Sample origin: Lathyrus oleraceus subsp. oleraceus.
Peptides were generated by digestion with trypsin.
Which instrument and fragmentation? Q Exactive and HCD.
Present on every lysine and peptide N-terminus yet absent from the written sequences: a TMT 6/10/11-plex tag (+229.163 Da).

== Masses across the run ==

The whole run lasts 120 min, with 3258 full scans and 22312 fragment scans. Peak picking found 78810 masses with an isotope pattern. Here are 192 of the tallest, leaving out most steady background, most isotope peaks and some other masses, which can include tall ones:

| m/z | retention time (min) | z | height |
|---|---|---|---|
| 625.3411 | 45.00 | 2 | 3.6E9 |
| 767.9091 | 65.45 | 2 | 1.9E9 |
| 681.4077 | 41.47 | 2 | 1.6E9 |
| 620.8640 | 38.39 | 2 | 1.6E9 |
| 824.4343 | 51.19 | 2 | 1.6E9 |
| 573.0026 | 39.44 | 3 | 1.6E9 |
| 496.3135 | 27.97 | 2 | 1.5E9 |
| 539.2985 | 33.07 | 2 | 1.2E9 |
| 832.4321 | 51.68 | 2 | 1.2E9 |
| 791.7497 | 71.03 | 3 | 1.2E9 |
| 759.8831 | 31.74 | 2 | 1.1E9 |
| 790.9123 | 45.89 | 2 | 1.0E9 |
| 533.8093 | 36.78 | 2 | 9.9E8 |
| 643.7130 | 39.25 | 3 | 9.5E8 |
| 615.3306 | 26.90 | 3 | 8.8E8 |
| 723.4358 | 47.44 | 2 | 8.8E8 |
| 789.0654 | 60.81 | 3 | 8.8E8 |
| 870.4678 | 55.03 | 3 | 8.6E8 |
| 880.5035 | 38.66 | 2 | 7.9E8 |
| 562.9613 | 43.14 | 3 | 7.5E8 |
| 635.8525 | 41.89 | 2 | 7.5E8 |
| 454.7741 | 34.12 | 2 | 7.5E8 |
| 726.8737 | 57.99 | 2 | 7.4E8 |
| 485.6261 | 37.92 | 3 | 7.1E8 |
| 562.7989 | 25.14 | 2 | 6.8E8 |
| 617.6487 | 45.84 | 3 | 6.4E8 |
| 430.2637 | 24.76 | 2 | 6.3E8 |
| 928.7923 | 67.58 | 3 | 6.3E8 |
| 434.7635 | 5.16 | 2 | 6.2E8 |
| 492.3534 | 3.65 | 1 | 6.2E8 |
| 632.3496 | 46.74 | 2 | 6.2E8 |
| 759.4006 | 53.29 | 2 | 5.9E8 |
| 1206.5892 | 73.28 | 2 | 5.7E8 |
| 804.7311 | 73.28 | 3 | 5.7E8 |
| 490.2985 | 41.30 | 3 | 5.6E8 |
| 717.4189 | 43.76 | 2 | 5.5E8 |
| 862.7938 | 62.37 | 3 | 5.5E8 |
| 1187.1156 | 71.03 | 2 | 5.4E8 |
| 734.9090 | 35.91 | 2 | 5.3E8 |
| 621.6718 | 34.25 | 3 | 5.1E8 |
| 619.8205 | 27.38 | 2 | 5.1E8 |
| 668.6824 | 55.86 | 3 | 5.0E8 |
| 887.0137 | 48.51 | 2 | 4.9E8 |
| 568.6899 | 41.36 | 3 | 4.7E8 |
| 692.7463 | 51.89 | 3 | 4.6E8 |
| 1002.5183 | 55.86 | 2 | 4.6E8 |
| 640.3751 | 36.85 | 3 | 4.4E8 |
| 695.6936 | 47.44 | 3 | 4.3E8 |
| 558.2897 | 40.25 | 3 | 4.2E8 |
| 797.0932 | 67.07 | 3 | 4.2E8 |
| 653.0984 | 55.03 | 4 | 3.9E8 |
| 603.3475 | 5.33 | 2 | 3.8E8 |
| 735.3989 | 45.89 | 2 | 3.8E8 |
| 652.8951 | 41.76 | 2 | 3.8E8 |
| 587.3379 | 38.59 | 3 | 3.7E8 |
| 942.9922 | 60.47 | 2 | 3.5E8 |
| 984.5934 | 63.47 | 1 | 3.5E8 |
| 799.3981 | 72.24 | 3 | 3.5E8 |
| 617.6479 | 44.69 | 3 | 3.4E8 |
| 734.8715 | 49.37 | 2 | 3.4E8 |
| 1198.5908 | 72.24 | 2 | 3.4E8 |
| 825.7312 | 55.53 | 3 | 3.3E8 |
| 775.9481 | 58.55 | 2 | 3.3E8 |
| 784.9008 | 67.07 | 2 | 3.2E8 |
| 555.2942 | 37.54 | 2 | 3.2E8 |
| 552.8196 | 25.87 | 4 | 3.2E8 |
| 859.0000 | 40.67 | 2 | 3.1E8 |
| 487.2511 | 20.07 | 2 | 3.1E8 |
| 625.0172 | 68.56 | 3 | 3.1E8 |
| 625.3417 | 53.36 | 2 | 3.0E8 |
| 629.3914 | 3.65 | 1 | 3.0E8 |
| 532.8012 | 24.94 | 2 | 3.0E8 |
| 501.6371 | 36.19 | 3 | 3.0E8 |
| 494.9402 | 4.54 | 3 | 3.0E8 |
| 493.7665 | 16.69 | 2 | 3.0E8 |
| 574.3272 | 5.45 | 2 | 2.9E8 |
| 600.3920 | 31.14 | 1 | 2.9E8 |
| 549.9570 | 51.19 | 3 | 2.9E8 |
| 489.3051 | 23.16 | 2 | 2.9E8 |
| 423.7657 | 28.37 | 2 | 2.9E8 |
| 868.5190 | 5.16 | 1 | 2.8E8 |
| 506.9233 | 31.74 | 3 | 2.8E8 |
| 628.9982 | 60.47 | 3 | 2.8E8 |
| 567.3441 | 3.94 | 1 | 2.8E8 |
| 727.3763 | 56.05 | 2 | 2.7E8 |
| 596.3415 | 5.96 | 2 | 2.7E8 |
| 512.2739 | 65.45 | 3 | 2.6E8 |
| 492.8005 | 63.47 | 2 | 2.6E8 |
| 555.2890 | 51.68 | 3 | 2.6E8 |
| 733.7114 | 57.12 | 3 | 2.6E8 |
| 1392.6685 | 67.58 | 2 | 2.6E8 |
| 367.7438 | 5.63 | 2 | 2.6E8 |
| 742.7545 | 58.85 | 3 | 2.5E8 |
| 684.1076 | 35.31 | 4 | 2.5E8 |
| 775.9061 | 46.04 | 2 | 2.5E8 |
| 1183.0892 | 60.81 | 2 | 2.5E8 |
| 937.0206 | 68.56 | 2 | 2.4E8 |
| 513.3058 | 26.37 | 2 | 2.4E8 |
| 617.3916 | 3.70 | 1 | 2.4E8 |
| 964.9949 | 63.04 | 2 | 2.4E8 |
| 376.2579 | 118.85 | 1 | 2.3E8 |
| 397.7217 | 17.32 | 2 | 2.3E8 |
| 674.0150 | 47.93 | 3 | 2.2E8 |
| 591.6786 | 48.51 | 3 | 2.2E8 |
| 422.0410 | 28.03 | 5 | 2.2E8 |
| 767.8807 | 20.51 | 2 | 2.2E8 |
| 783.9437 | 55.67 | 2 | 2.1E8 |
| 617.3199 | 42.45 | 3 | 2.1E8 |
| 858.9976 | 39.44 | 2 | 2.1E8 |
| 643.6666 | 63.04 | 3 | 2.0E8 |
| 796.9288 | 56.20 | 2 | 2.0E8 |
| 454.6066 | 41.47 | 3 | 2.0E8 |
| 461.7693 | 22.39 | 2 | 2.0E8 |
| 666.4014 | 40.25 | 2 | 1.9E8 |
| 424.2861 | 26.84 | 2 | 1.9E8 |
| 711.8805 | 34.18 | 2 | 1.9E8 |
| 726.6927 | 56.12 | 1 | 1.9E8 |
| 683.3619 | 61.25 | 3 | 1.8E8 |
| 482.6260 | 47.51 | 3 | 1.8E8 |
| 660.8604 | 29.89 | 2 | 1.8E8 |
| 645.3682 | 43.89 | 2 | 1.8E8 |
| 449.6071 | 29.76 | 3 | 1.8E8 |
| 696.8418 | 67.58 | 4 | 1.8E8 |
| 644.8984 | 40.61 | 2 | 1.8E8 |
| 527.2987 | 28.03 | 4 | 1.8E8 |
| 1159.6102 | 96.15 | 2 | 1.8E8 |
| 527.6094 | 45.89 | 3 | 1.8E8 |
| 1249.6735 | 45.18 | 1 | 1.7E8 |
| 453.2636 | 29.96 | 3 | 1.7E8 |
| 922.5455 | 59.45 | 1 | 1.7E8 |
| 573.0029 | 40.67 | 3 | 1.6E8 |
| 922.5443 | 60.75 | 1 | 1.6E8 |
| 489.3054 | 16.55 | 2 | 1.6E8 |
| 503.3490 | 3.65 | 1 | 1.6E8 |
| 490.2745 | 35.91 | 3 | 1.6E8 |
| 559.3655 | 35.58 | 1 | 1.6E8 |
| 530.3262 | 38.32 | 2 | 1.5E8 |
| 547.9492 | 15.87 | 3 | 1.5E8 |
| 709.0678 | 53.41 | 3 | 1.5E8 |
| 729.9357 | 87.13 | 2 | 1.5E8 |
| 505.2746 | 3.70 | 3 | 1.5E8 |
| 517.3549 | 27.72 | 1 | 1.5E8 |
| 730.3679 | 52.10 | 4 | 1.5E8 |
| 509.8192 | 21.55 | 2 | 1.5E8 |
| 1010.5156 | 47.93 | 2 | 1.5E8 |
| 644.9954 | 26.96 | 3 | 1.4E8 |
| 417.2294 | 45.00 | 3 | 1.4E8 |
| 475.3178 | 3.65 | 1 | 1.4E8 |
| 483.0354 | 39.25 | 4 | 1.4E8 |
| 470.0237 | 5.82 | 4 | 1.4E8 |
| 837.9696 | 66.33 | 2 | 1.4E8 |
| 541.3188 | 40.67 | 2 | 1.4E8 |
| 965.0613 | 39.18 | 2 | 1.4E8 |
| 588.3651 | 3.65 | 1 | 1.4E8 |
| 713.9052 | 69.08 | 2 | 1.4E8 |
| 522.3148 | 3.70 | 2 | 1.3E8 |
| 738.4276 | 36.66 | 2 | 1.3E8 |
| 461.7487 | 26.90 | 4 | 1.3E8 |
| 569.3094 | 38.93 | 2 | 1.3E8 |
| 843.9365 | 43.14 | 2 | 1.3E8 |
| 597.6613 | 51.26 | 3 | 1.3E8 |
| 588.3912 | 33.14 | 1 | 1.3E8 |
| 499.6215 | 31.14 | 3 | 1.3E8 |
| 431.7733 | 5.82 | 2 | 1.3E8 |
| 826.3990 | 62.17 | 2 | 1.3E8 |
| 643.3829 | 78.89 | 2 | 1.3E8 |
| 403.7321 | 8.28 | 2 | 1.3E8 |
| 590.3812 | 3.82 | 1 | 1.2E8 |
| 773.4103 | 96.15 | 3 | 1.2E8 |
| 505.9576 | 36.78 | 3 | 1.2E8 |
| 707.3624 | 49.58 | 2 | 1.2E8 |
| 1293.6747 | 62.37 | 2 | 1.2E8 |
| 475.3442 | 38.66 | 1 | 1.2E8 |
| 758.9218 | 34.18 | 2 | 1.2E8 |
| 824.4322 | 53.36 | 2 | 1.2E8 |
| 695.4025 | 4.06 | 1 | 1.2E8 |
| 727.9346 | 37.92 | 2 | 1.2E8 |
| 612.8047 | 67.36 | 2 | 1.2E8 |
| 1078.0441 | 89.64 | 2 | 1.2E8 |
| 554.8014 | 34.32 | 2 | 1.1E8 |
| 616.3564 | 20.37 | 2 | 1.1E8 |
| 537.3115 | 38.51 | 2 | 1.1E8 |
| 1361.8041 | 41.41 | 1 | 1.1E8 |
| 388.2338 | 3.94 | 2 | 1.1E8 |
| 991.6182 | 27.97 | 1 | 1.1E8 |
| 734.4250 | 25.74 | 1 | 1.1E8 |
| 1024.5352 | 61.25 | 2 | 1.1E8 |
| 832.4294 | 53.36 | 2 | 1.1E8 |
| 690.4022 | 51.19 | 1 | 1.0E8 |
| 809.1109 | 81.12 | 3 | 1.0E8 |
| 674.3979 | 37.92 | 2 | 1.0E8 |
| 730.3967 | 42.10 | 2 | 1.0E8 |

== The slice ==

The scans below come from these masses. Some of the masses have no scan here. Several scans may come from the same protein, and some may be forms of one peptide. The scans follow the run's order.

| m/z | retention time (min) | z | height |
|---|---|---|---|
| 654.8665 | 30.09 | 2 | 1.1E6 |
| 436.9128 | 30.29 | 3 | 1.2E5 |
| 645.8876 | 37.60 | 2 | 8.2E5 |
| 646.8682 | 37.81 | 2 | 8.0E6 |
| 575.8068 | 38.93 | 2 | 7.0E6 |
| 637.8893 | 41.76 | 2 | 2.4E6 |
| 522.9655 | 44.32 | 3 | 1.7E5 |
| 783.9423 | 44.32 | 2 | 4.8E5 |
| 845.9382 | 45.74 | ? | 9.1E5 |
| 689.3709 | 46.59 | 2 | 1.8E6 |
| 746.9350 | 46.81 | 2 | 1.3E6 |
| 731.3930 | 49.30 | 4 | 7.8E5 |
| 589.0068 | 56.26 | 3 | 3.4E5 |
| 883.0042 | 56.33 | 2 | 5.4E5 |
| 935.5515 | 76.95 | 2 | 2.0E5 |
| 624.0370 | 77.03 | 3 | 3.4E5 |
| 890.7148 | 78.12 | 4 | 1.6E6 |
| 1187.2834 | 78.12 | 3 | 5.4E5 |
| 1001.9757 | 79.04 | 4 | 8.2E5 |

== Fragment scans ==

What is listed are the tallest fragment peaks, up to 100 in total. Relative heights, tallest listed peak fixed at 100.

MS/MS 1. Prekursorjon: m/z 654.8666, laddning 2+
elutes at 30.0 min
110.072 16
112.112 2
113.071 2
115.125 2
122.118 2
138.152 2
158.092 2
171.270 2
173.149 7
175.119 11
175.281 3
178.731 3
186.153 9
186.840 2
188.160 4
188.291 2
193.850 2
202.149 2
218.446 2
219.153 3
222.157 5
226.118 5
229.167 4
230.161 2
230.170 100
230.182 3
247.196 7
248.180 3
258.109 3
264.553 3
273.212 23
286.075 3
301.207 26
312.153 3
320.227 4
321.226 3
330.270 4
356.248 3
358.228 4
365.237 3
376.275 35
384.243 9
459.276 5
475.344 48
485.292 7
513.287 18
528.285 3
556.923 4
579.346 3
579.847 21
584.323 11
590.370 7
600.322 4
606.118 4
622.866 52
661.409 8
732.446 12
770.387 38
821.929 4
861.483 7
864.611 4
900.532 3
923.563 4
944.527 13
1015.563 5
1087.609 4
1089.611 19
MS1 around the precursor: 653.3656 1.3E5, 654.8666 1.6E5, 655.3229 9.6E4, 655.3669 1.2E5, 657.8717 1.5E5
Ion assignments: 230.170 -> whole tag; 258.109 -> internal AAD; 273.212 -> a1; 301.207 -> b1; 376.275 -> y1; 384.243 -> b2-CH4SO; 475.344 -> y2; 513.287 -> b3-CH4SO; 584.323 -> b4-CH4SO; 590.370 -> y3; 622.866 -> precursor-CH4SO++; 661.409 -> y4; 732.446 -> y5; 770.387 -> b6-CH4SO; 861.483 -> y6; 944.527 -> y7-CH4SO
Sequence: AM[Oxidation]EAADVK [99%]
Source protein: a variant or close relative of Large ribosomal subunit protein eL14 (P55844)

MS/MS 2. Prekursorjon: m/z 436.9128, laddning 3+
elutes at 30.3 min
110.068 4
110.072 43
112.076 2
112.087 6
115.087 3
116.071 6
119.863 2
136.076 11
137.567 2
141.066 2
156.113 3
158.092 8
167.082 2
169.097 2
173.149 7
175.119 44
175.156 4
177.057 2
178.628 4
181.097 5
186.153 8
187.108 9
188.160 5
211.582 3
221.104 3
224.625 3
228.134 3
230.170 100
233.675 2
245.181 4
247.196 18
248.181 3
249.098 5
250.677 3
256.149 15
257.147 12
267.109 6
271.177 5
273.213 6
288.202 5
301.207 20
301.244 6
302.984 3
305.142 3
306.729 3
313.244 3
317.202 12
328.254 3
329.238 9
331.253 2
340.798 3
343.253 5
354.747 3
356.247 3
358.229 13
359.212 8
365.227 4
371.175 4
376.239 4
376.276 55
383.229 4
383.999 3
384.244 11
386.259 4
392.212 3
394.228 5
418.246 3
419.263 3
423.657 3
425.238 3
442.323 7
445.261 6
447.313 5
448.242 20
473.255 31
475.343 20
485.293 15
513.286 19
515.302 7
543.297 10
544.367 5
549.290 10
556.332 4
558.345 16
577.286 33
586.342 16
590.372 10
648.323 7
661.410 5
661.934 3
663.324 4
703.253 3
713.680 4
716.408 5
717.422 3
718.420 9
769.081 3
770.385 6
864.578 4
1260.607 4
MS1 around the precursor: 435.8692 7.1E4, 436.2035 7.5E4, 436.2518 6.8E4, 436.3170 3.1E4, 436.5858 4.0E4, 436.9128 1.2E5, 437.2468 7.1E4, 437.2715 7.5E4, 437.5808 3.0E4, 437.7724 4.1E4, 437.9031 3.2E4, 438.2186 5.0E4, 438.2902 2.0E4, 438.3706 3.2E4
The same neutral mass as scan 1, in a different charge state and at about the same time. The peaks in common include that scan's b1, y1, y2, y3 and y4.
Ion assignments: 230.170 -> whole tag; 273.213 -> a1; 301.207 -> b1; 376.276 -> y1; 384.244 -> b2-CH4SO; 448.242 -> b2; 475.343 -> y2; 513.286 -> b3-CH4SO; 549.290 -> a3; 577.286 -> b3; 590.372 -> y3; 648.323 -> b4; 661.410 -> y4; 770.385 -> b6-CH4SO
Sequence: AM[Oxidation]EAADVK [99%]
Source protein: a variant or close relative of Large ribosomal subunit protein eL14 (P55844)

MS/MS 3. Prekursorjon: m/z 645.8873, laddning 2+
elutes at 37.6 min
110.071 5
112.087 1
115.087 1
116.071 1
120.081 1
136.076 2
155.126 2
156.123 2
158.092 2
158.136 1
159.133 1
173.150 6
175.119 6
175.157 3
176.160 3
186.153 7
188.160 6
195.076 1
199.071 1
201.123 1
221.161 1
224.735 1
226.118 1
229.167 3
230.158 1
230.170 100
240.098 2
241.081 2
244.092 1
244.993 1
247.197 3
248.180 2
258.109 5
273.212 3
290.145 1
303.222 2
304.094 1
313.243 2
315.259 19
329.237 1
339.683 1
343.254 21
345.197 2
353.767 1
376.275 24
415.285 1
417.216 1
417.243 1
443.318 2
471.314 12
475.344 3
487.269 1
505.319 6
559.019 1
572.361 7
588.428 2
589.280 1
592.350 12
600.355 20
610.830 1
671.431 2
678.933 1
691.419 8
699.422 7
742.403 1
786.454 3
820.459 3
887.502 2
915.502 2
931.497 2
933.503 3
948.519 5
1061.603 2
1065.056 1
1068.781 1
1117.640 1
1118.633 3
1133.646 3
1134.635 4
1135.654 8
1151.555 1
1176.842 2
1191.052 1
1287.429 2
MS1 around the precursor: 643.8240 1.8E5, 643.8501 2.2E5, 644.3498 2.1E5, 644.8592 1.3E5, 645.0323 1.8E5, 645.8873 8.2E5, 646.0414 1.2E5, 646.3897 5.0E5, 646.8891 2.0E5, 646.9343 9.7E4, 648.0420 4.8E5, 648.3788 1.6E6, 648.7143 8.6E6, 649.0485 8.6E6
Ion assignments: 230.170 -> whole tag; 315.259 -> a1; 343.254 -> b1; 376.275 -> y1; 443.318 -> a2; 471.314 -> b2; 505.319 -> y2; 572.361 -> a3; 592.350 -> y3; 600.355 -> b3; 671.431 -> a4; 691.419 -> y4; 699.422 -> b4; 786.454 -> b5; 820.459 -> y5; 887.502 -> a6; 915.502 -> b6; 931.497 -> y6-NH3; 948.519 -> y6
Sequence: IQEVSEK [99%]
Source protein: 6-phosphogluconate dehydrogenase, decarboxylating (KIW84_070766, A0A9D4VGJ8)

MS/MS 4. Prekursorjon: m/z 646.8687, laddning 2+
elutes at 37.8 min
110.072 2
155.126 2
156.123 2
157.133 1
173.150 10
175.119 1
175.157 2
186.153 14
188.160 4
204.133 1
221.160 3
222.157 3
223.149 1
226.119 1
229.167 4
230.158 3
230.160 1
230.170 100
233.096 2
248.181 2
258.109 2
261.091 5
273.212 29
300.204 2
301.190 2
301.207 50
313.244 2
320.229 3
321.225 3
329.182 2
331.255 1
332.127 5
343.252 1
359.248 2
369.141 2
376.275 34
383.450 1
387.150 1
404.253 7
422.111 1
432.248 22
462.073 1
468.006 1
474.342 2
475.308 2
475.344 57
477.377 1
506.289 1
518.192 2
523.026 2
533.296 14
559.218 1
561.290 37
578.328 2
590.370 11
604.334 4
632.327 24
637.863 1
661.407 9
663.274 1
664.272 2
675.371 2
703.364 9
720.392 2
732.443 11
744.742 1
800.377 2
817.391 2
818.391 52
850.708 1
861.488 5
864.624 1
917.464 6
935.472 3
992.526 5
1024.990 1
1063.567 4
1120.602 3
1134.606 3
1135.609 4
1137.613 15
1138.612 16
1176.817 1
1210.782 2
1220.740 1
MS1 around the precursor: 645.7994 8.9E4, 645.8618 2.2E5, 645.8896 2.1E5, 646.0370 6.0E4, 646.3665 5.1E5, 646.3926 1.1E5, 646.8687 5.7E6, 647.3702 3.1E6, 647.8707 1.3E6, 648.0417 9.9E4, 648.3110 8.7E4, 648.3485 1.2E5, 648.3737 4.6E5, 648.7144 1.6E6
Against scan 2, the neutral mass is about 15.99 Da lighter. The peaks in common include that scan's b1, y1, y2, y3 and y4. Shifted by that mass: scan 2's b2 to 432.248, b3 to 561.290, b4 to 632.327.
Ion assignments: 230.170 -> whole tag; 233.096 -> internal ME-CO; 258.109 -> internal AAD; 261.091 -> internal ME; 273.212 -> a1; 301.207 -> b1; 332.127 -> internal MEA; 359.248 -> y1-NH3; 376.275 -> y1; 387.150 -> internal EAAD; 404.253 -> a2; 432.248 -> b2; 475.344 -> y2; 533.296 -> a3; 561.290 -> b3; 590.370 -> y3; 604.334 -> a4; 632.327 -> b4; 637.863 -> precursor-H2O++; 661.407 -> y4; 675.371 -> a5; 703.364 -> b5; 732.443 -> y5; 800.377 -> b6-H2O; 818.391 -> b6; 861.488 -> y6; 917.464 -> b7; 992.526 -> y7
Sequence: AMEAADVK [99%]
Source protein: a variant or close relative of Large ribosomal subunit protein eL14 (P55844)

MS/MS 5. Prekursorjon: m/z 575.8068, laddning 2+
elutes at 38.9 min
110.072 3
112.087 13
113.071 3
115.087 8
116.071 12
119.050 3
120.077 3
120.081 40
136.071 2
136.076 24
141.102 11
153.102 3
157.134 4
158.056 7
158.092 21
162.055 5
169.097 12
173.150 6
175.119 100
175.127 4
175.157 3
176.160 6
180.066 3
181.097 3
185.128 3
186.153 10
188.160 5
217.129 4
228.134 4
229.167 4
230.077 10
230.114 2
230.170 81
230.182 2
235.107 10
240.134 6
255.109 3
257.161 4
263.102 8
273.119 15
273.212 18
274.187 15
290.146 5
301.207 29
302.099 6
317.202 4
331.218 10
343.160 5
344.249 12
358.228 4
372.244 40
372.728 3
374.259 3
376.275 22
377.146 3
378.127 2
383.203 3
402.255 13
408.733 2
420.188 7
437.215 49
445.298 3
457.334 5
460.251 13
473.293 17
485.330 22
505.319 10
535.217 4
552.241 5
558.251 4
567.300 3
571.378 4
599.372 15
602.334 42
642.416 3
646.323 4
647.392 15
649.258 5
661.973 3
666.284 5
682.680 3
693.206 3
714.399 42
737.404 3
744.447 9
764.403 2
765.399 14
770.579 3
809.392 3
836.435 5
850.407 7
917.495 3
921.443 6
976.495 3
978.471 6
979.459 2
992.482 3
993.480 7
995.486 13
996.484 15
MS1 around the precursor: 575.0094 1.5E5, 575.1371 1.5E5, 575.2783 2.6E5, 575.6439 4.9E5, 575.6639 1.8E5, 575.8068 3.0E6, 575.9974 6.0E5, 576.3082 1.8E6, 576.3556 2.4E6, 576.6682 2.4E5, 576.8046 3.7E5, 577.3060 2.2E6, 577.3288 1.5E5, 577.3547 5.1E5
Ion assignments: 112.087 -> imm(R-NH3); 120.081 -> imm(F); 157.134 -> internal AL-CO; 158.092 -> y1-NH3; 175.119 -> y1; 185.128 -> internal AL; 228.134 -> internal LN; 230.077 -> internal ND; 230.170 -> whole tag; 235.107 -> internal DF-CO; 263.102 -> internal DF; 273.119 -> y2-NH3; 273.212 -> a1; 290.146 -> y2; 301.207 -> b1; 343.160 -> internal LND; 344.249 -> a2; 372.244 -> b2; 377.146 -> internal NDF; 378.127 -> internal DFD; 420.188 -> y3-NH3; 437.215 -> y3; 457.334 -> a3; 485.330 -> b3; 535.217 -> y4-NH3; 552.241 -> y4; 571.378 -> a4; 599.372 -> b4; 649.258 -> y5-NH3; 666.284 -> y5; 714.399 -> b5; 850.407 -> y7; 976.495 -> b7
Sequence: AALNDFDR [99%]
Source protein: Large ribosomal subunit protein eL14 (P55844)

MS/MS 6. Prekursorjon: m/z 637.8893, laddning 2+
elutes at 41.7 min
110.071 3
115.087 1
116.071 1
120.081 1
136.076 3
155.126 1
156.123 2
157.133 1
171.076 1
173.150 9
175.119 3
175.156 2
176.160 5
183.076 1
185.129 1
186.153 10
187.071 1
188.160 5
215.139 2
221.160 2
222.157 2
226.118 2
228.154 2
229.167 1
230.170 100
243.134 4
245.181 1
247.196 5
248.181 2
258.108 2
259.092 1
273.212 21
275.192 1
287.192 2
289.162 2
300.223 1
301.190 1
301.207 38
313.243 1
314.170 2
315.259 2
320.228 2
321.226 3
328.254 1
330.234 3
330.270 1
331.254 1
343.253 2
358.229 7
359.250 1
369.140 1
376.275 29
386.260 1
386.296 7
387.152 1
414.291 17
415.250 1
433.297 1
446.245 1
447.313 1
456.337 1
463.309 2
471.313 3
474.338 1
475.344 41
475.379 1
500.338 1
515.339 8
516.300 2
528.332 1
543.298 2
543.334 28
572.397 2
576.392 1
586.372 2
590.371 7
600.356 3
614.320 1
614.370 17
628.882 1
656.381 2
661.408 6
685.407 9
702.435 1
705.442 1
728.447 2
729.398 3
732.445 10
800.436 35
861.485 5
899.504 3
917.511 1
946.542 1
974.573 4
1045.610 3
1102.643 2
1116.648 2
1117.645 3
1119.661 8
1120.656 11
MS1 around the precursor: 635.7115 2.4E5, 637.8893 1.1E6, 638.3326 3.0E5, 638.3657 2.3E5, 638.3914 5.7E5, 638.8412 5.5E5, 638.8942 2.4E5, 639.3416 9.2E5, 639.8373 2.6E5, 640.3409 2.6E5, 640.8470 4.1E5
Ion assignments: 187.071 -> internal AD; 215.139 -> internal LE-CO; 230.170 -> whole tag; 243.134 -> internal LE; 258.108 -> internal AAD; 273.212 -> a1; 301.207 -> b1; 314.170 -> internal LEA; 359.250 -> y1-NH3; 376.275 -> y1; 386.296 -> a2; 387.152 -> internal EAAD; 414.291 -> b2; 475.344 -> y2; 515.339 -> a3; 543.334 -> b3; 586.372 -> a4; 590.371 -> y3; 614.370 -> b4; 628.882 -> precursor-H2O++; 661.408 -> y4; 685.407 -> b5; 732.445 -> y5; 800.436 -> b6; 861.485 -> y6; 899.504 -> b7; 974.573 -> y7
Sequence: ALEAADVK [99%]
Source protein: Large ribosomal subunit protein eL14 (P55844)

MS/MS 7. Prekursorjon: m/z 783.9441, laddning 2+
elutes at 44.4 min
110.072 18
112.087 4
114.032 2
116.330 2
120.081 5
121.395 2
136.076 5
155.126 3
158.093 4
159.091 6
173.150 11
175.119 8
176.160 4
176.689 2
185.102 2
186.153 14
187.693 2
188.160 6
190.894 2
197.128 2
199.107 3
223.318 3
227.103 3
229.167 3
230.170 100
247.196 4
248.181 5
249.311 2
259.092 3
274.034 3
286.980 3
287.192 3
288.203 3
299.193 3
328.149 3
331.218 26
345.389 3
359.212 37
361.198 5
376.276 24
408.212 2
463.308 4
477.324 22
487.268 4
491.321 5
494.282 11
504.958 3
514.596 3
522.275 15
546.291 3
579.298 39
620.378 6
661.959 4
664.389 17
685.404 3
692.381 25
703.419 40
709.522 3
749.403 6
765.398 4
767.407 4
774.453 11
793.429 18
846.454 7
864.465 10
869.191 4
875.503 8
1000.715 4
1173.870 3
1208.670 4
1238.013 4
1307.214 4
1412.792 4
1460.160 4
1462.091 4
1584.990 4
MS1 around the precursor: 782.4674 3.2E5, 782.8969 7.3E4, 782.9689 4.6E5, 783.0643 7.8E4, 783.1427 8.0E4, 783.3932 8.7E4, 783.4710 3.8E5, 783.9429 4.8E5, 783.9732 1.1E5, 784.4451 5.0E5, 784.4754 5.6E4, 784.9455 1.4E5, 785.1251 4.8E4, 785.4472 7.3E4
Ion assignments: 136.076 -> imm(Y); 199.107 -> internal PE-CO; 227.103 -> internal PE; 230.170 -> whole tag; 328.149 -> internal PET; 331.218 -> a1; 359.212 -> b1; 376.276 -> y1; 477.324 -> y2; 494.282 -> a2; 522.275 -> b2; 579.298 -> b3; 664.389 -> a4; 685.404 -> y4-H2O; 692.381 -> b4; 703.419 -> y4; 774.453 -> y5; 793.429 -> b5; 846.454 -> b6-H2O; 864.465 -> b6; 875.503 -> y6; 1208.670 -> y9
Sequence: EYGITAPETK [99%]
Source protein: glycine--tRNA ligase (KIW84_036266, A0A9D4Y4F8)

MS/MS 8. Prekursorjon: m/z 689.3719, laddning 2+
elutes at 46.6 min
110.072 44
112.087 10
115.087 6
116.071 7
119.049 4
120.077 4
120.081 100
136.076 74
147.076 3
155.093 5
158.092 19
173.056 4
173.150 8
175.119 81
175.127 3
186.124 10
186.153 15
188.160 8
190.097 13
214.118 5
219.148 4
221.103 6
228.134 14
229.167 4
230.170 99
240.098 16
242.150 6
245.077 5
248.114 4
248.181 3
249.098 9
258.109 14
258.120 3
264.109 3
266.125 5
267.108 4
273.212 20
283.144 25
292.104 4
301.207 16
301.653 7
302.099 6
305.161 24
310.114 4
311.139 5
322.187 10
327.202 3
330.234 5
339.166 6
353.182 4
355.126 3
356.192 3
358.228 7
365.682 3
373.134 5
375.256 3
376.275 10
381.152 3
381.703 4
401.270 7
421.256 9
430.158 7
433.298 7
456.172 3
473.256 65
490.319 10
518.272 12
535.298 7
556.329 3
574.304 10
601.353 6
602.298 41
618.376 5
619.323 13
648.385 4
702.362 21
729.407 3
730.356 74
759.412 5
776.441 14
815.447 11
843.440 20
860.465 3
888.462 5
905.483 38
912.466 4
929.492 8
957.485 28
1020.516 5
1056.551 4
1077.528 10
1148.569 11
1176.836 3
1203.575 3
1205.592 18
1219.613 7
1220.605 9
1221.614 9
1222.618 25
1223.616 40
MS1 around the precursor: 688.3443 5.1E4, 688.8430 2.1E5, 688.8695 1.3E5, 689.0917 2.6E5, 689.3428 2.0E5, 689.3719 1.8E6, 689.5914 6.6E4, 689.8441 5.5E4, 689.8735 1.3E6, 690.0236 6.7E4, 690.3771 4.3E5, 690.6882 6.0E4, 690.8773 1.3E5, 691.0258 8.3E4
Ion assignments: 112.087 -> imm(R-NH3); 120.081 -> imm(F); 158.092 -> y1-NH3; 173.056 -> internal GD; 175.119 -> y1; 186.124 -> internal NV-CO; 214.118 -> internal NV; 228.134 -> internal LN; 230.170 -> whole tag; 240.098 -> internal EQ-H2O; 242.150 -> internal QL; 245.077 -> internal DE; 258.109 -> internal EQ; 273.212 -> a1; 301.207 -> b1; 302.099 -> internal GDE; 305.161 -> y2-NH3; 322.187 -> y2; 327.202 -> internal LNV; 330.234 -> a2; 355.126 -> internal DEQ-H2O; 356.192 -> internal QLN; 358.228 -> b2; 373.134 -> internal DEQ; 421.256 -> y3; 430.158 -> internal GDEQ; 473.256 -> b3; 518.272 -> y4-NH3; 535.298 -> y4; 574.304 -> a4; 602.298 -> b4; 648.385 -> y5; 702.362 -> a5; 730.356 -> b5; 759.412 -> y6-NH3; 776.441 -> y6; 815.447 -> a6; 843.440 -> b6; 888.462 -> y7-NH3; 905.483 -> y7; 929.492 -> a7; 957.485 -> b7; 1020.516 -> y8; 1056.551 -> b8; 1077.528 -> y9
Sequence: AGDEQLNVFR [99%]
Source protein: glycine--tRNA ligase (KIW84_036266, A0A9D4Y4F8)

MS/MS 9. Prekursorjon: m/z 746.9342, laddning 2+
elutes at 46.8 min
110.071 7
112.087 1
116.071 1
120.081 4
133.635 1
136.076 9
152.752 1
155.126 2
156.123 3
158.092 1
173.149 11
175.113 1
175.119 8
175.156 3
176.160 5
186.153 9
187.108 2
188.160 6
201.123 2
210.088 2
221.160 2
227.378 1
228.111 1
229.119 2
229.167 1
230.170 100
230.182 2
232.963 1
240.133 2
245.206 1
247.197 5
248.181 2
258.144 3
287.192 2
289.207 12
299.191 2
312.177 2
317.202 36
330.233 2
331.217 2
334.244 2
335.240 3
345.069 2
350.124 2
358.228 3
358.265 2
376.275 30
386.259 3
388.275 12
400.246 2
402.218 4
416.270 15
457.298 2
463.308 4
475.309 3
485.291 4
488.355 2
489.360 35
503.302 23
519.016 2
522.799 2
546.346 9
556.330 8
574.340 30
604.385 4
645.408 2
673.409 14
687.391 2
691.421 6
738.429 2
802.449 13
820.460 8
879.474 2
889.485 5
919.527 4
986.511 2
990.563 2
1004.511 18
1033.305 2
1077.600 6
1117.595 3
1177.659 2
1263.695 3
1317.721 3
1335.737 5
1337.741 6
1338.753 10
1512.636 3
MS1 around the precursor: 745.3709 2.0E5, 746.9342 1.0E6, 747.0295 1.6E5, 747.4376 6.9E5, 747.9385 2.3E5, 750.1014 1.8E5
Ion assignments: 187.108 -> internal VS; 201.123 -> internal VE-CO; 229.119 -> internal VE; 230.170 -> whole tag; 240.133 -> internal VSA-H2O; 258.144 -> internal VSA; 289.207 -> a1; 317.202 -> b1; 358.265 -> y1-H2O; 376.275 -> y1; 388.275 -> a2; 402.218 -> y5-NH3++; 416.270 -> b2; 475.309 -> a3; 485.291 -> b3-H2O; 489.360 -> y2; 503.302 -> b3; 546.346 -> a4; 556.330 -> b4-H2O; 574.340 -> b4; 604.385 -> y3; 673.409 -> b5; 691.421 -> y4; 738.429 -> precursor-NH3++; 802.449 -> b6; 820.460 -> y5; 889.485 -> b7; 919.527 -> y6; 990.563 -> y7; 1004.511 -> b8; 1077.600 -> y8; 1117.595 -> b9
Sequence: SVSAVESDLK [99%]
Source protein: tRNA-binding domain-containing protein (KIW84_052162, A0A9D4WPD3)

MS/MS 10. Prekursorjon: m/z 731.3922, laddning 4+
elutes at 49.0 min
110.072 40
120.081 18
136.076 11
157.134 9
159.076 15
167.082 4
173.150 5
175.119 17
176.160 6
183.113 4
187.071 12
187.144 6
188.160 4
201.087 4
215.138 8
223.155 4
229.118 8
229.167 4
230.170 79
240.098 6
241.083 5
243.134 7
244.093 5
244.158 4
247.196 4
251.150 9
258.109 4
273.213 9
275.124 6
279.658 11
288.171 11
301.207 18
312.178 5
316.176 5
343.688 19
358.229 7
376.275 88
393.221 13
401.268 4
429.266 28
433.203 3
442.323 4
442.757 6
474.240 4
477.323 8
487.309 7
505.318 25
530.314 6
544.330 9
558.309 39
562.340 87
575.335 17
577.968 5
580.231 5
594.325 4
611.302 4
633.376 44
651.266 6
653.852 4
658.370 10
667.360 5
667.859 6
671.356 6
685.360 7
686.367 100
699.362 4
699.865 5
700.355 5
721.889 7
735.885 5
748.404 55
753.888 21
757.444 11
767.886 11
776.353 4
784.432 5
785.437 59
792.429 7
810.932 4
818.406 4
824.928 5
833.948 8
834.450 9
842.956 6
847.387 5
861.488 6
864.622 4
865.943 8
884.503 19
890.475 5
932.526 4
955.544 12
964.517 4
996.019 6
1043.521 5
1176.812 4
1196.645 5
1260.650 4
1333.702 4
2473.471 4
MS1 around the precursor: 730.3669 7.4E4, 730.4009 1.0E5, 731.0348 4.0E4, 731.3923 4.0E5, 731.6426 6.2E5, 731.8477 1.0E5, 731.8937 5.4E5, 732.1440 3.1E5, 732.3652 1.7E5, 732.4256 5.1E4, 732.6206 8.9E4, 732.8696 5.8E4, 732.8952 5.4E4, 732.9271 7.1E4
Ion assignments: 110.072 -> imm(H); 159.076 -> internal GT; 187.071 -> internal DA; 187.144 -> internal LT-CO; 201.087 -> internal EA; 215.138 -> internal LT; 223.155 -> internal HL-CO; 229.118 -> internal ID; 230.170 -> whole tag; 240.098 -> internal QE-H2O; 243.134 -> internal IE; 244.093 -> internal DAG; 244.158 -> y2-H2O++; 251.150 -> internal HL; 258.109 -> internal QE; 273.213 -> a1; 275.124 -> internal HH; 301.207 -> b1; 376.275 -> y1; 401.268 -> a2; 429.266 -> b2; 487.309 -> y2-H2O; 505.318 -> y2; 530.314 -> a3; 544.330 -> y3-H2O; 558.309 -> b3; 562.340 -> y3; 633.376 -> y4; 658.370 -> a4; 686.367 -> b4; 699.362 -> b11++; 699.865 -> b11++ 13C; 748.404 -> y5; 757.444 -> a5; 767.886 -> b12++; 785.437 -> b5; 861.488 -> y6; 865.943 -> b14-H2O++; 884.503 -> b6; 932.526 -> y7; 955.544 -> b7; 996.019 -> b16++; 1196.645 -> b10-CH4SO; 1260.650 -> b10; 1333.702 -> b11-CH4SO
Sequence: AQEQVVAGTM[Oxidation]HHLTIEAIDAGEK [99%]
Source protein: Cysteine proteinase inhibitor (KIW84_044763, A0A9D4XGY3)

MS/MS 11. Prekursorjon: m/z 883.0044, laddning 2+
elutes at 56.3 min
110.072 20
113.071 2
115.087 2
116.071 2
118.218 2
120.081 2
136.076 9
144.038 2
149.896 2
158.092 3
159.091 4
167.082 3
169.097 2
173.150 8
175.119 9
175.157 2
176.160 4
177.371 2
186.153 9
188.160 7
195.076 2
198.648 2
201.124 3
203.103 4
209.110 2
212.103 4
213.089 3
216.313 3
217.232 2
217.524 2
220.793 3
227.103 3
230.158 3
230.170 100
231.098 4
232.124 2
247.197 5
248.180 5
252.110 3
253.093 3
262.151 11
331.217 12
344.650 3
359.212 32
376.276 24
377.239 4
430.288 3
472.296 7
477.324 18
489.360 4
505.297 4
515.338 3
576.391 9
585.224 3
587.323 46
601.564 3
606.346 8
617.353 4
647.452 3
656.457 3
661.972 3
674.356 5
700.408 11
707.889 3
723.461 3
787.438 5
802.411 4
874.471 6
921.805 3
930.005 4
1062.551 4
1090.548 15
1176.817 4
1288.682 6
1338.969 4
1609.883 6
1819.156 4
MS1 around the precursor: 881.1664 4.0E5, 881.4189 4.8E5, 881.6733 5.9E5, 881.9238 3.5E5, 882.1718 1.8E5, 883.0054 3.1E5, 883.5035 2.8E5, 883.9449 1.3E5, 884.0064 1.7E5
Ion assignments: 230.170 -> whole tag; 331.217 -> a1; 359.212 -> b1; 376.276 -> y1; 472.296 -> b2; 477.324 -> y2; 576.391 -> y3; 587.323 -> b3; 700.408 -> b4; 787.438 -> b5; 874.471 -> b6; 1062.551 -> a8; 1090.548 -> b8; 1288.682 -> b10
Sequence: ELDLSSSEVVTK [99%]
Source protein: ERBB-3 BINDING PROTEIN 1 (KIW84_034129, A0A9D5B4S1)

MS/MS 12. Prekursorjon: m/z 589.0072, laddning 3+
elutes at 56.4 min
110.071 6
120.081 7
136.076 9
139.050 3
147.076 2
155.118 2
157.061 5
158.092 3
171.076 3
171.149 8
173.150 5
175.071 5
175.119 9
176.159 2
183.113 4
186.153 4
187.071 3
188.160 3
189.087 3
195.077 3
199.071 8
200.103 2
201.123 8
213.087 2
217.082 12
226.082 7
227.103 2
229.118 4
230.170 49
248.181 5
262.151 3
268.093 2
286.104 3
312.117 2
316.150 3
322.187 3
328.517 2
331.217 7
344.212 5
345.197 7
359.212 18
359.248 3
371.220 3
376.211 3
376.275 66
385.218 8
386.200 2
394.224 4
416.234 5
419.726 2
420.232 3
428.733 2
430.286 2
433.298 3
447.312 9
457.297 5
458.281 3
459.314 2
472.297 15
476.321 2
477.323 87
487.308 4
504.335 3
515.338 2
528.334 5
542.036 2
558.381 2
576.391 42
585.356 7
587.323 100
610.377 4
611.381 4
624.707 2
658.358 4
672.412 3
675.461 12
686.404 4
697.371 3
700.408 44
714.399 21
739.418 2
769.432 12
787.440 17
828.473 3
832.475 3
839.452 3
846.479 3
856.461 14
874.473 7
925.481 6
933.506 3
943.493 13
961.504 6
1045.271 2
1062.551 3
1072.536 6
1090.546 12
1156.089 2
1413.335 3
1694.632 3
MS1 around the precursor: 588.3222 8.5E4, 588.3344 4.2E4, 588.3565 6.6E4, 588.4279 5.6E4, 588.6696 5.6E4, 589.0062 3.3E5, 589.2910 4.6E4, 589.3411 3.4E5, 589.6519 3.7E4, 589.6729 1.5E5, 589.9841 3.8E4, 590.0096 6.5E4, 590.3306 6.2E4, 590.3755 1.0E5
The same neutral mass as scan 11, at another charge and at about the same time. Shared peaks include that scan's b3, b4, b5, b6, b8, y1, y2 and y3.
Ion assignments: 147.076 -> internal SS-CO; 157.061 -> internal SS-H2O; 175.071 -> internal SS; 183.113 -> internal LS-H2O; 189.087 -> internal SE-CO; 199.071 -> internal SE-H2O; 201.123 -> internal LS; 217.082 -> internal SE; 229.118 -> internal LD; 230.170 -> whole tag; 316.150 -> internal DLS; 331.217 -> a1; 359.212 -> b1; 359.248 -> y1-NH3; 376.275 -> y1; 459.314 -> y2-H2O; 472.297 -> b2; 477.323 -> y2; 558.381 -> y3-H2O; 576.391 -> y3; 587.323 -> b3; 672.412 -> a4; 675.461 -> y4; 700.408 -> b4; 769.432 -> b5-H2O; 787.440 -> b5; 846.479 -> a6; 856.461 -> b6-H2O; 874.473 -> b6; 933.506 -> a7; 943.493 -> b7-H2O; 961.504 -> b7; 1062.551 -> a8; 1072.536 -> b8-H2O; 1090.546 -> b8
Sequence: ELDLSSSEVVTK [99%]
Source protein: ERBB-3 BINDING PROTEIN 1 (KIW84_034129, A0A9D5B4S1)

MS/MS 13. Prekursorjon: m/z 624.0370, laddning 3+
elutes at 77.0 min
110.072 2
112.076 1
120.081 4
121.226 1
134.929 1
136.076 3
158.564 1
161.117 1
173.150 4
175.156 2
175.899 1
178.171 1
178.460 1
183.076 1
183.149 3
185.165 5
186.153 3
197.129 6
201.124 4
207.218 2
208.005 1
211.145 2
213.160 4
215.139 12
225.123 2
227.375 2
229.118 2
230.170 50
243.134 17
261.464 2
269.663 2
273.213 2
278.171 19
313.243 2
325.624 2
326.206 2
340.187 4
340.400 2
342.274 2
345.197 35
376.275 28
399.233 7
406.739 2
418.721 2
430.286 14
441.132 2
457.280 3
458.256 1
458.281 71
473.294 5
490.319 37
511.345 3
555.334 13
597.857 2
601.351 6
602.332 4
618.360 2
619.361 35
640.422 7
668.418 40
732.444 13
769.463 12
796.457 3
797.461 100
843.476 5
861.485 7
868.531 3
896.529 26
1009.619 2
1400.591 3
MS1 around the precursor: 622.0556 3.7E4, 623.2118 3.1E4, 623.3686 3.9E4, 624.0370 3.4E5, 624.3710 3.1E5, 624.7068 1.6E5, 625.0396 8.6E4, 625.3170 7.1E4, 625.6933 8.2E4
Ion assignments: 183.149 -> internal IP-CO; 185.165 -> internal VL-CO; 201.124 -> internal EV-CO; 211.145 -> internal IP; 213.160 -> internal VL; 215.139 -> internal IE-CO; 225.123 -> internal IE-H2O; 229.118 -> internal EV; 230.170 -> whole tag; 243.134 -> internal IE; 340.187 -> internal PIE; 345.197 -> b1; 376.275 -> y1; 430.286 -> a2; 458.281 -> b2; 473.294 -> y2-NH3; 490.319 -> y2; 555.334 -> b3; 601.351 -> y3-H2O; 602.332 -> y3-NH3; 618.360 -> precursor-NH3+++; 619.361 -> y3; 640.422 -> a4; 668.418 -> b4; 732.444 -> y4; 769.463 -> a5; 797.461 -> b5; 843.476 -> y5-H2O; 861.485 -> y5; 868.531 -> a6; 896.529 -> b6; 1009.619 -> b7
Sequence: DIPIEVLELENK [99%]
Source protein: Eukaryotic translation initiation factor 3 subunit B (KIW84_051174, A0A9D4WLU4)

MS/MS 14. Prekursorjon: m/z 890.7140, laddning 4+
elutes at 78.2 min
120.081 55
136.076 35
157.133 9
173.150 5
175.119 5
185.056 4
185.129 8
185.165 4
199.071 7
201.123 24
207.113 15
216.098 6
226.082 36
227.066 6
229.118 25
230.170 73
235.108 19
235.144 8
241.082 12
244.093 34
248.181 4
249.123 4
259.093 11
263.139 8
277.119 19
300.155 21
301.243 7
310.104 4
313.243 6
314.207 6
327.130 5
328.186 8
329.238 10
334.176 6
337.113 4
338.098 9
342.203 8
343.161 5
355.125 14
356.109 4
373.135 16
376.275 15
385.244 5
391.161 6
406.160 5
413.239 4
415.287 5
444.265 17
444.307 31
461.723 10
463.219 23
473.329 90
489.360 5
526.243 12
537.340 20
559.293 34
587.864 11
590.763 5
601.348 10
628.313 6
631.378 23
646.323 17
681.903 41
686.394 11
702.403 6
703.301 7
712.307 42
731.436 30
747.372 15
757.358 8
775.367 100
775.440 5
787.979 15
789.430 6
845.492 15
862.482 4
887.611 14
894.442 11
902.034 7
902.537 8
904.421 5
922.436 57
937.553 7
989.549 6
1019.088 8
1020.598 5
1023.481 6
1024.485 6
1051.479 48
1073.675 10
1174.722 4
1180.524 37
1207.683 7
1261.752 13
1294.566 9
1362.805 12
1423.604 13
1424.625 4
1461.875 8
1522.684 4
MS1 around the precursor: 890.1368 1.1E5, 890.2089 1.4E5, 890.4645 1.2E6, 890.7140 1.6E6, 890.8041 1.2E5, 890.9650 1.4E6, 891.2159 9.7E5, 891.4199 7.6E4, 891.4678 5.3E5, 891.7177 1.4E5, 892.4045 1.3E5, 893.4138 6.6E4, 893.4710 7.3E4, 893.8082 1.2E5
Ion assignments: 120.081 -> imm(F); 136.076 -> imm(Y); 157.133 -> internal AI-CO; 185.129 -> internal AI; 201.123 -> internal VT; 207.113 -> internal YA-CO; 216.098 -> internal EN-CO; 226.082 -> internal EN-H2O; 229.118 -> internal EV; 230.170 -> whole tag; 235.108 -> internal YA; 235.144 -> internal VY-CO; 241.082 -> internal EE-H2O; 244.093 -> internal EN; 249.123 -> internal EF-CO; 259.093 -> internal EE; 263.139 -> internal VY; 277.119 -> internal EF; 300.155 -> internal AID; 301.243 -> a1; 314.207 -> internal IVT; 328.186 -> internal DIV; 329.238 -> b1; 334.176 -> internal VYA; 342.203 -> internal IDI; 343.161 -> internal NEV; 355.125 -> internal EEN-H2O; 373.135 -> internal EEN; 376.275 -> y1; 406.160 -> internal EFE; 413.239 -> internal AIDI; 415.287 -> internal GK; 444.265 -> b2; 444.307 -> y4++; 463.219 -> internal EVYA; 473.329 -> y2; 537.340 -> y6++; 559.293 -> b3; 587.864 -> y7++; 601.348 -> internal GEGK; 628.313 -> b4-H2O; 631.378 -> y8++; 646.323 -> b4; 681.903 -> y9++; 731.436 -> y10++; 747.372 -> a5; 757.358 -> b5-H2O; 775.367 -> b5; 787.979 -> y11++; 845.492 -> y12++; 887.611 -> y4; 894.442 -> a6; 902.034 -> y13++; 902.537 -> y13++ 13C; 904.421 -> b6-H2O; 922.436 -> b6; 937.553 -> y14++; 1019.088 -> y15++; 1023.481 -> a7; 1024.485 -> a7 13C; 1051.479 -> b7; 1073.675 -> y6; 1174.722 -> y7; 1180.524 -> b8; 1261.752 -> y8; 1294.566 -> b9; 1362.805 -> y9; 1423.604 -> b10; 1461.875 -> y10; 1522.684 -> b11
Sequence: VDDSEFEENEVYAIDIVTSTGEGKPK isolated at M+1 [99%]
Source protein: ERBB-3 BINDING PROTEIN 1 (KIW84_034129, A0A9D5B4S1)

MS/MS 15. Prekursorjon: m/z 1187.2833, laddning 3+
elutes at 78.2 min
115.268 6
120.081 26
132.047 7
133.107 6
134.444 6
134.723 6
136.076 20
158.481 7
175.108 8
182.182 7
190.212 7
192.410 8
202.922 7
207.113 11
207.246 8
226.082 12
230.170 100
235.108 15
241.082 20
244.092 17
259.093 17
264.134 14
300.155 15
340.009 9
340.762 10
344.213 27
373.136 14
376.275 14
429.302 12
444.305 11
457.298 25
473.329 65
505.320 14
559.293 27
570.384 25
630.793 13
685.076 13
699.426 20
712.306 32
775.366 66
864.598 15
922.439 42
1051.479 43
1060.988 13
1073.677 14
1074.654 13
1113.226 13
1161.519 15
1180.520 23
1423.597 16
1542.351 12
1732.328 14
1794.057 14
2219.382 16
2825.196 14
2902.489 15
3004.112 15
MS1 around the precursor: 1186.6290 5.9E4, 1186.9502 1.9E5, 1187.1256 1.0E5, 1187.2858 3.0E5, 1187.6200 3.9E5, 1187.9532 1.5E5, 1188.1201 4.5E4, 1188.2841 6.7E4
Ion assignments: 120.081 -> imm(F); 136.076 -> imm(Y); 226.082 -> internal GEG-H2O; 230.170 -> whole tag; 244.092 -> internal GEG; 300.155 -> internal AID; 373.136 -> internal EEN; 376.275 -> y1; 444.305 -> y4++; 473.329 -> y2; 559.293 -> b3; 775.366 -> b5; 922.439 -> b6; 1051.479 -> b7; 1073.677 -> y6; 1180.520 -> b8; 1423.597 -> b10
Sequence: VDDSEFEENEVYAIDIVTSTGEGKPK isolated at M+1 [90%]
Source protein: ERBB-3 BINDING PROTEIN 1 (KIW84_034129, A0A9D5B4S1)

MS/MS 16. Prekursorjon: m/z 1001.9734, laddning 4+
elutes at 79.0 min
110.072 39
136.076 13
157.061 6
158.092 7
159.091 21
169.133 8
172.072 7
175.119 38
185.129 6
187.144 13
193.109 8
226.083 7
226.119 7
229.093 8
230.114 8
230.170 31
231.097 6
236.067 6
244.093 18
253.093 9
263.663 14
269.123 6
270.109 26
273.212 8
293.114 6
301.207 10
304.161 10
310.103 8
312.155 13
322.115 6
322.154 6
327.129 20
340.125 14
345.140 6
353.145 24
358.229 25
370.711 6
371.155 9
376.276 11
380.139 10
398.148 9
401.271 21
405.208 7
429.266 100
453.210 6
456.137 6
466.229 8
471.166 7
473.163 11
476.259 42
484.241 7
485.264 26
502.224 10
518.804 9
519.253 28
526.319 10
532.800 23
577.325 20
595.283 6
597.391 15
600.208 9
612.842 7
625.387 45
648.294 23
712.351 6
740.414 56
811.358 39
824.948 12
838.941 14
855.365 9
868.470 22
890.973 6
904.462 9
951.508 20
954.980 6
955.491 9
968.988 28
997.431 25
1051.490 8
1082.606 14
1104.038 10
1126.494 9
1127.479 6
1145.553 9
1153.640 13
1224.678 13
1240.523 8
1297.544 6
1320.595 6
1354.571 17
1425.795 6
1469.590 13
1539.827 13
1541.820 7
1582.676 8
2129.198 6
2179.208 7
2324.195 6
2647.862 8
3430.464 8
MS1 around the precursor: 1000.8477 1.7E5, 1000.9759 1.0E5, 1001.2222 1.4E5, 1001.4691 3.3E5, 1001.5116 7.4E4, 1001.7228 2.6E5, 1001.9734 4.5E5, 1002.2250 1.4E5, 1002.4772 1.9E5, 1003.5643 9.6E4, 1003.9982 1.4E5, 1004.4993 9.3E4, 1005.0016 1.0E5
Ion assignments: 110.072 -> imm(H); 136.076 -> imm(Y); 158.092 -> y1-NH3; 159.091 -> imm(W); 172.072 -> internal GN; 175.119 -> y1; 185.129 -> internal IA; 226.119 -> internal GAP; 229.093 -> internal GGN; 230.114 -> internal QT; 230.170 -> whole tag; 231.097 -> internal TE; 244.093 -> internal DQ; 253.093 -> internal DH; 270.109 -> internal PGD; 273.212 -> a1; 293.114 -> internal YE; 301.207 -> b1; 304.161 -> y2; 312.155 -> internal PVD; 322.115 -> internal SDH-H2O; 327.129 -> internal DQT-H2O; 340.125 -> internal SDH; 345.140 -> internal DQT; 358.229 -> b2; 371.155 -> internal PGDT; 380.139 -> internal HME-H2O; 398.148 -> internal HME; 401.271 -> a3; 405.208 -> y3; 429.266 -> b3; 453.210 -> internal LSDH; 471.166 -> internal SDHM; 484.241 -> internal PGDTI; 502.224 -> y4-NH3; 519.253 -> y4; 526.319 -> b4; 597.391 -> a5; 625.387 -> b5; 648.294 -> y5; 740.414 -> b6; 811.358 -> y6; 838.941 -> b15++; 868.470 -> b7; 904.462 -> b16++; 951.508 -> b8-H2O; 968.988 -> b17++; 997.431 -> y7; 1082.606 -> b9; 1145.553 -> b21-NH3++; 1153.640 -> b10; 1224.678 -> b11; 1240.523 -> y9; 1297.544 -> y10; 1354.571 -> y11; 1469.590 -> y12; 1539.827 -> b14; 1582.676 -> y13
Sequence: AGAPVDQTIAALSDHMEPGDTIIDGGNEWYENTER isolated at M+3 [99%]
Source protein: 6-phosphogluconate dehydrogenase, decarboxylating (KIW84_070766, A0A9D4VGJ8)

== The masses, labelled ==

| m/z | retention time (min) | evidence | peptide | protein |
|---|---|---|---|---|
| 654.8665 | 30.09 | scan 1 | AM[Oxidation]EAADVK | a variant or close relative of Large ribosomal subunit protein eL14 (P55844) |
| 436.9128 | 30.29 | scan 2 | AM[Oxidation]EAADVK | a variant or close relative of Large ribosomal subunit protein eL14 (P55844) |
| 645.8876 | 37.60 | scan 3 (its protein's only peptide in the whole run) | IQEVSEK | 6-phosphogluconate dehydrogenase, decarboxylating (A0A9D4VGJ8) (rests on one peptide) |
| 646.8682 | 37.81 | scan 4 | AMEAADVK | a variant or close relative of Large ribosomal subunit protein eL14 (P55844) |
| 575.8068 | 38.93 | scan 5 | AALNDFDR | Large ribosomal subunit protein eL14 (P55844) |
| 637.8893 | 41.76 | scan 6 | ALEAADVK | Large ribosomal subunit protein eL14 (P55844) |
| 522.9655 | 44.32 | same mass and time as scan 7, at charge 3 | EYGITAPETK | glycine--tRNA ligase (A0A9D4Y4F8) |
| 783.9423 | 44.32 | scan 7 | EYGITAPETK | glycine--tRNA ligase (A0A9D4Y4F8) |
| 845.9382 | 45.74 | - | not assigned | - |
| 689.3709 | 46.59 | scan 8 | AGDEQLNVFR | glycine--tRNA ligase (A0A9D4Y4F8) |
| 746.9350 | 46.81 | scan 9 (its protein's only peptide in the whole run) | SVSAVESDLK | tRNA-binding domain-containing protein (A0A9D4WPD3) (rests on one peptide) |
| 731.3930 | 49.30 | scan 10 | AQEQVVAGTM[Oxidation]HHLTIEAIDAGEK | Cysteine proteinase inhibitor (A0A9D4XGY3) |
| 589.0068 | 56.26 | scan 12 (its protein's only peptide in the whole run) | ELDLSSSEVVTK | ERBB-3 BINDING PROTEIN 1 (A0A9D5B4S1) (rests on one peptide) |
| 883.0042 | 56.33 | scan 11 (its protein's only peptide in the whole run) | ELDLSSSEVVTK | ERBB-3 BINDING PROTEIN 1 (A0A9D5B4S1) (rests on one peptide) |
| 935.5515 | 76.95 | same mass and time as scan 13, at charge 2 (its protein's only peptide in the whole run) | DIPIEVLELENK | Eukaryotic translation initiation factor 3 subunit B (A0A9D4WLU4) (rests on one peptide) |
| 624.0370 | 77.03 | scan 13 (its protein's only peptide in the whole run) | DIPIEVLELENK | Eukaryotic translation initiation factor 3 subunit B (A0A9D4WLU4) (rests on one peptide) |
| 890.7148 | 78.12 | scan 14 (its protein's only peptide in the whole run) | VDDSEFEENEVYAIDIVTSTGEGKPK isolated at M+1 | ERBB-3 BINDING PROTEIN 1 (A0A9D5B4S1) (rests on one peptide) |
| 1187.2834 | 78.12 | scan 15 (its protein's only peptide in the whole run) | VDDSEFEENEVYAIDIVTSTGEGKPK isolated at M+1 | ERBB-3 BINDING PROTEIN 1 (A0A9D5B4S1) (rests on one peptide) |
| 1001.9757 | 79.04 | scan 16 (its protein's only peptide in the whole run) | AGAPVDQTIAALSDHMEPGDTIIDGGNEWYENTER isolated at M+3 | 6-phosphogluconate dehydrogenase, decarboxylating (A0A9D4VGJ8) (rests on one peptide) |

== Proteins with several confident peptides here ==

- Scans 1, 2, 4, 5 and 6: 3 peptides of Large ribosomal subunit protein eL14 (P55844) or of its close relatives.
- Scans 3 and 16: 2 peptides of 6-phosphogluconate dehydrogenase, decarboxylating (KIW84_070766, A0A9D4VGJ8). These scans cover residues 82-116 and 118-124 of its 492 residues.
- Scans 7 and 8: 2 peptides of glycine--tRNA ligase (KIW84_036266, A0A9D4Y4F8). These scans cover residues 247-256 and 589-598 of its 719 residues.
- Scans 11, 12, 14 and 15: 2 peptides of ERBB-3 BINDING PROTEIN 1 (KIW84_034129, A0A9D5B4S1). These scans cover residues 10-21 and 209-234 of its 394 residues.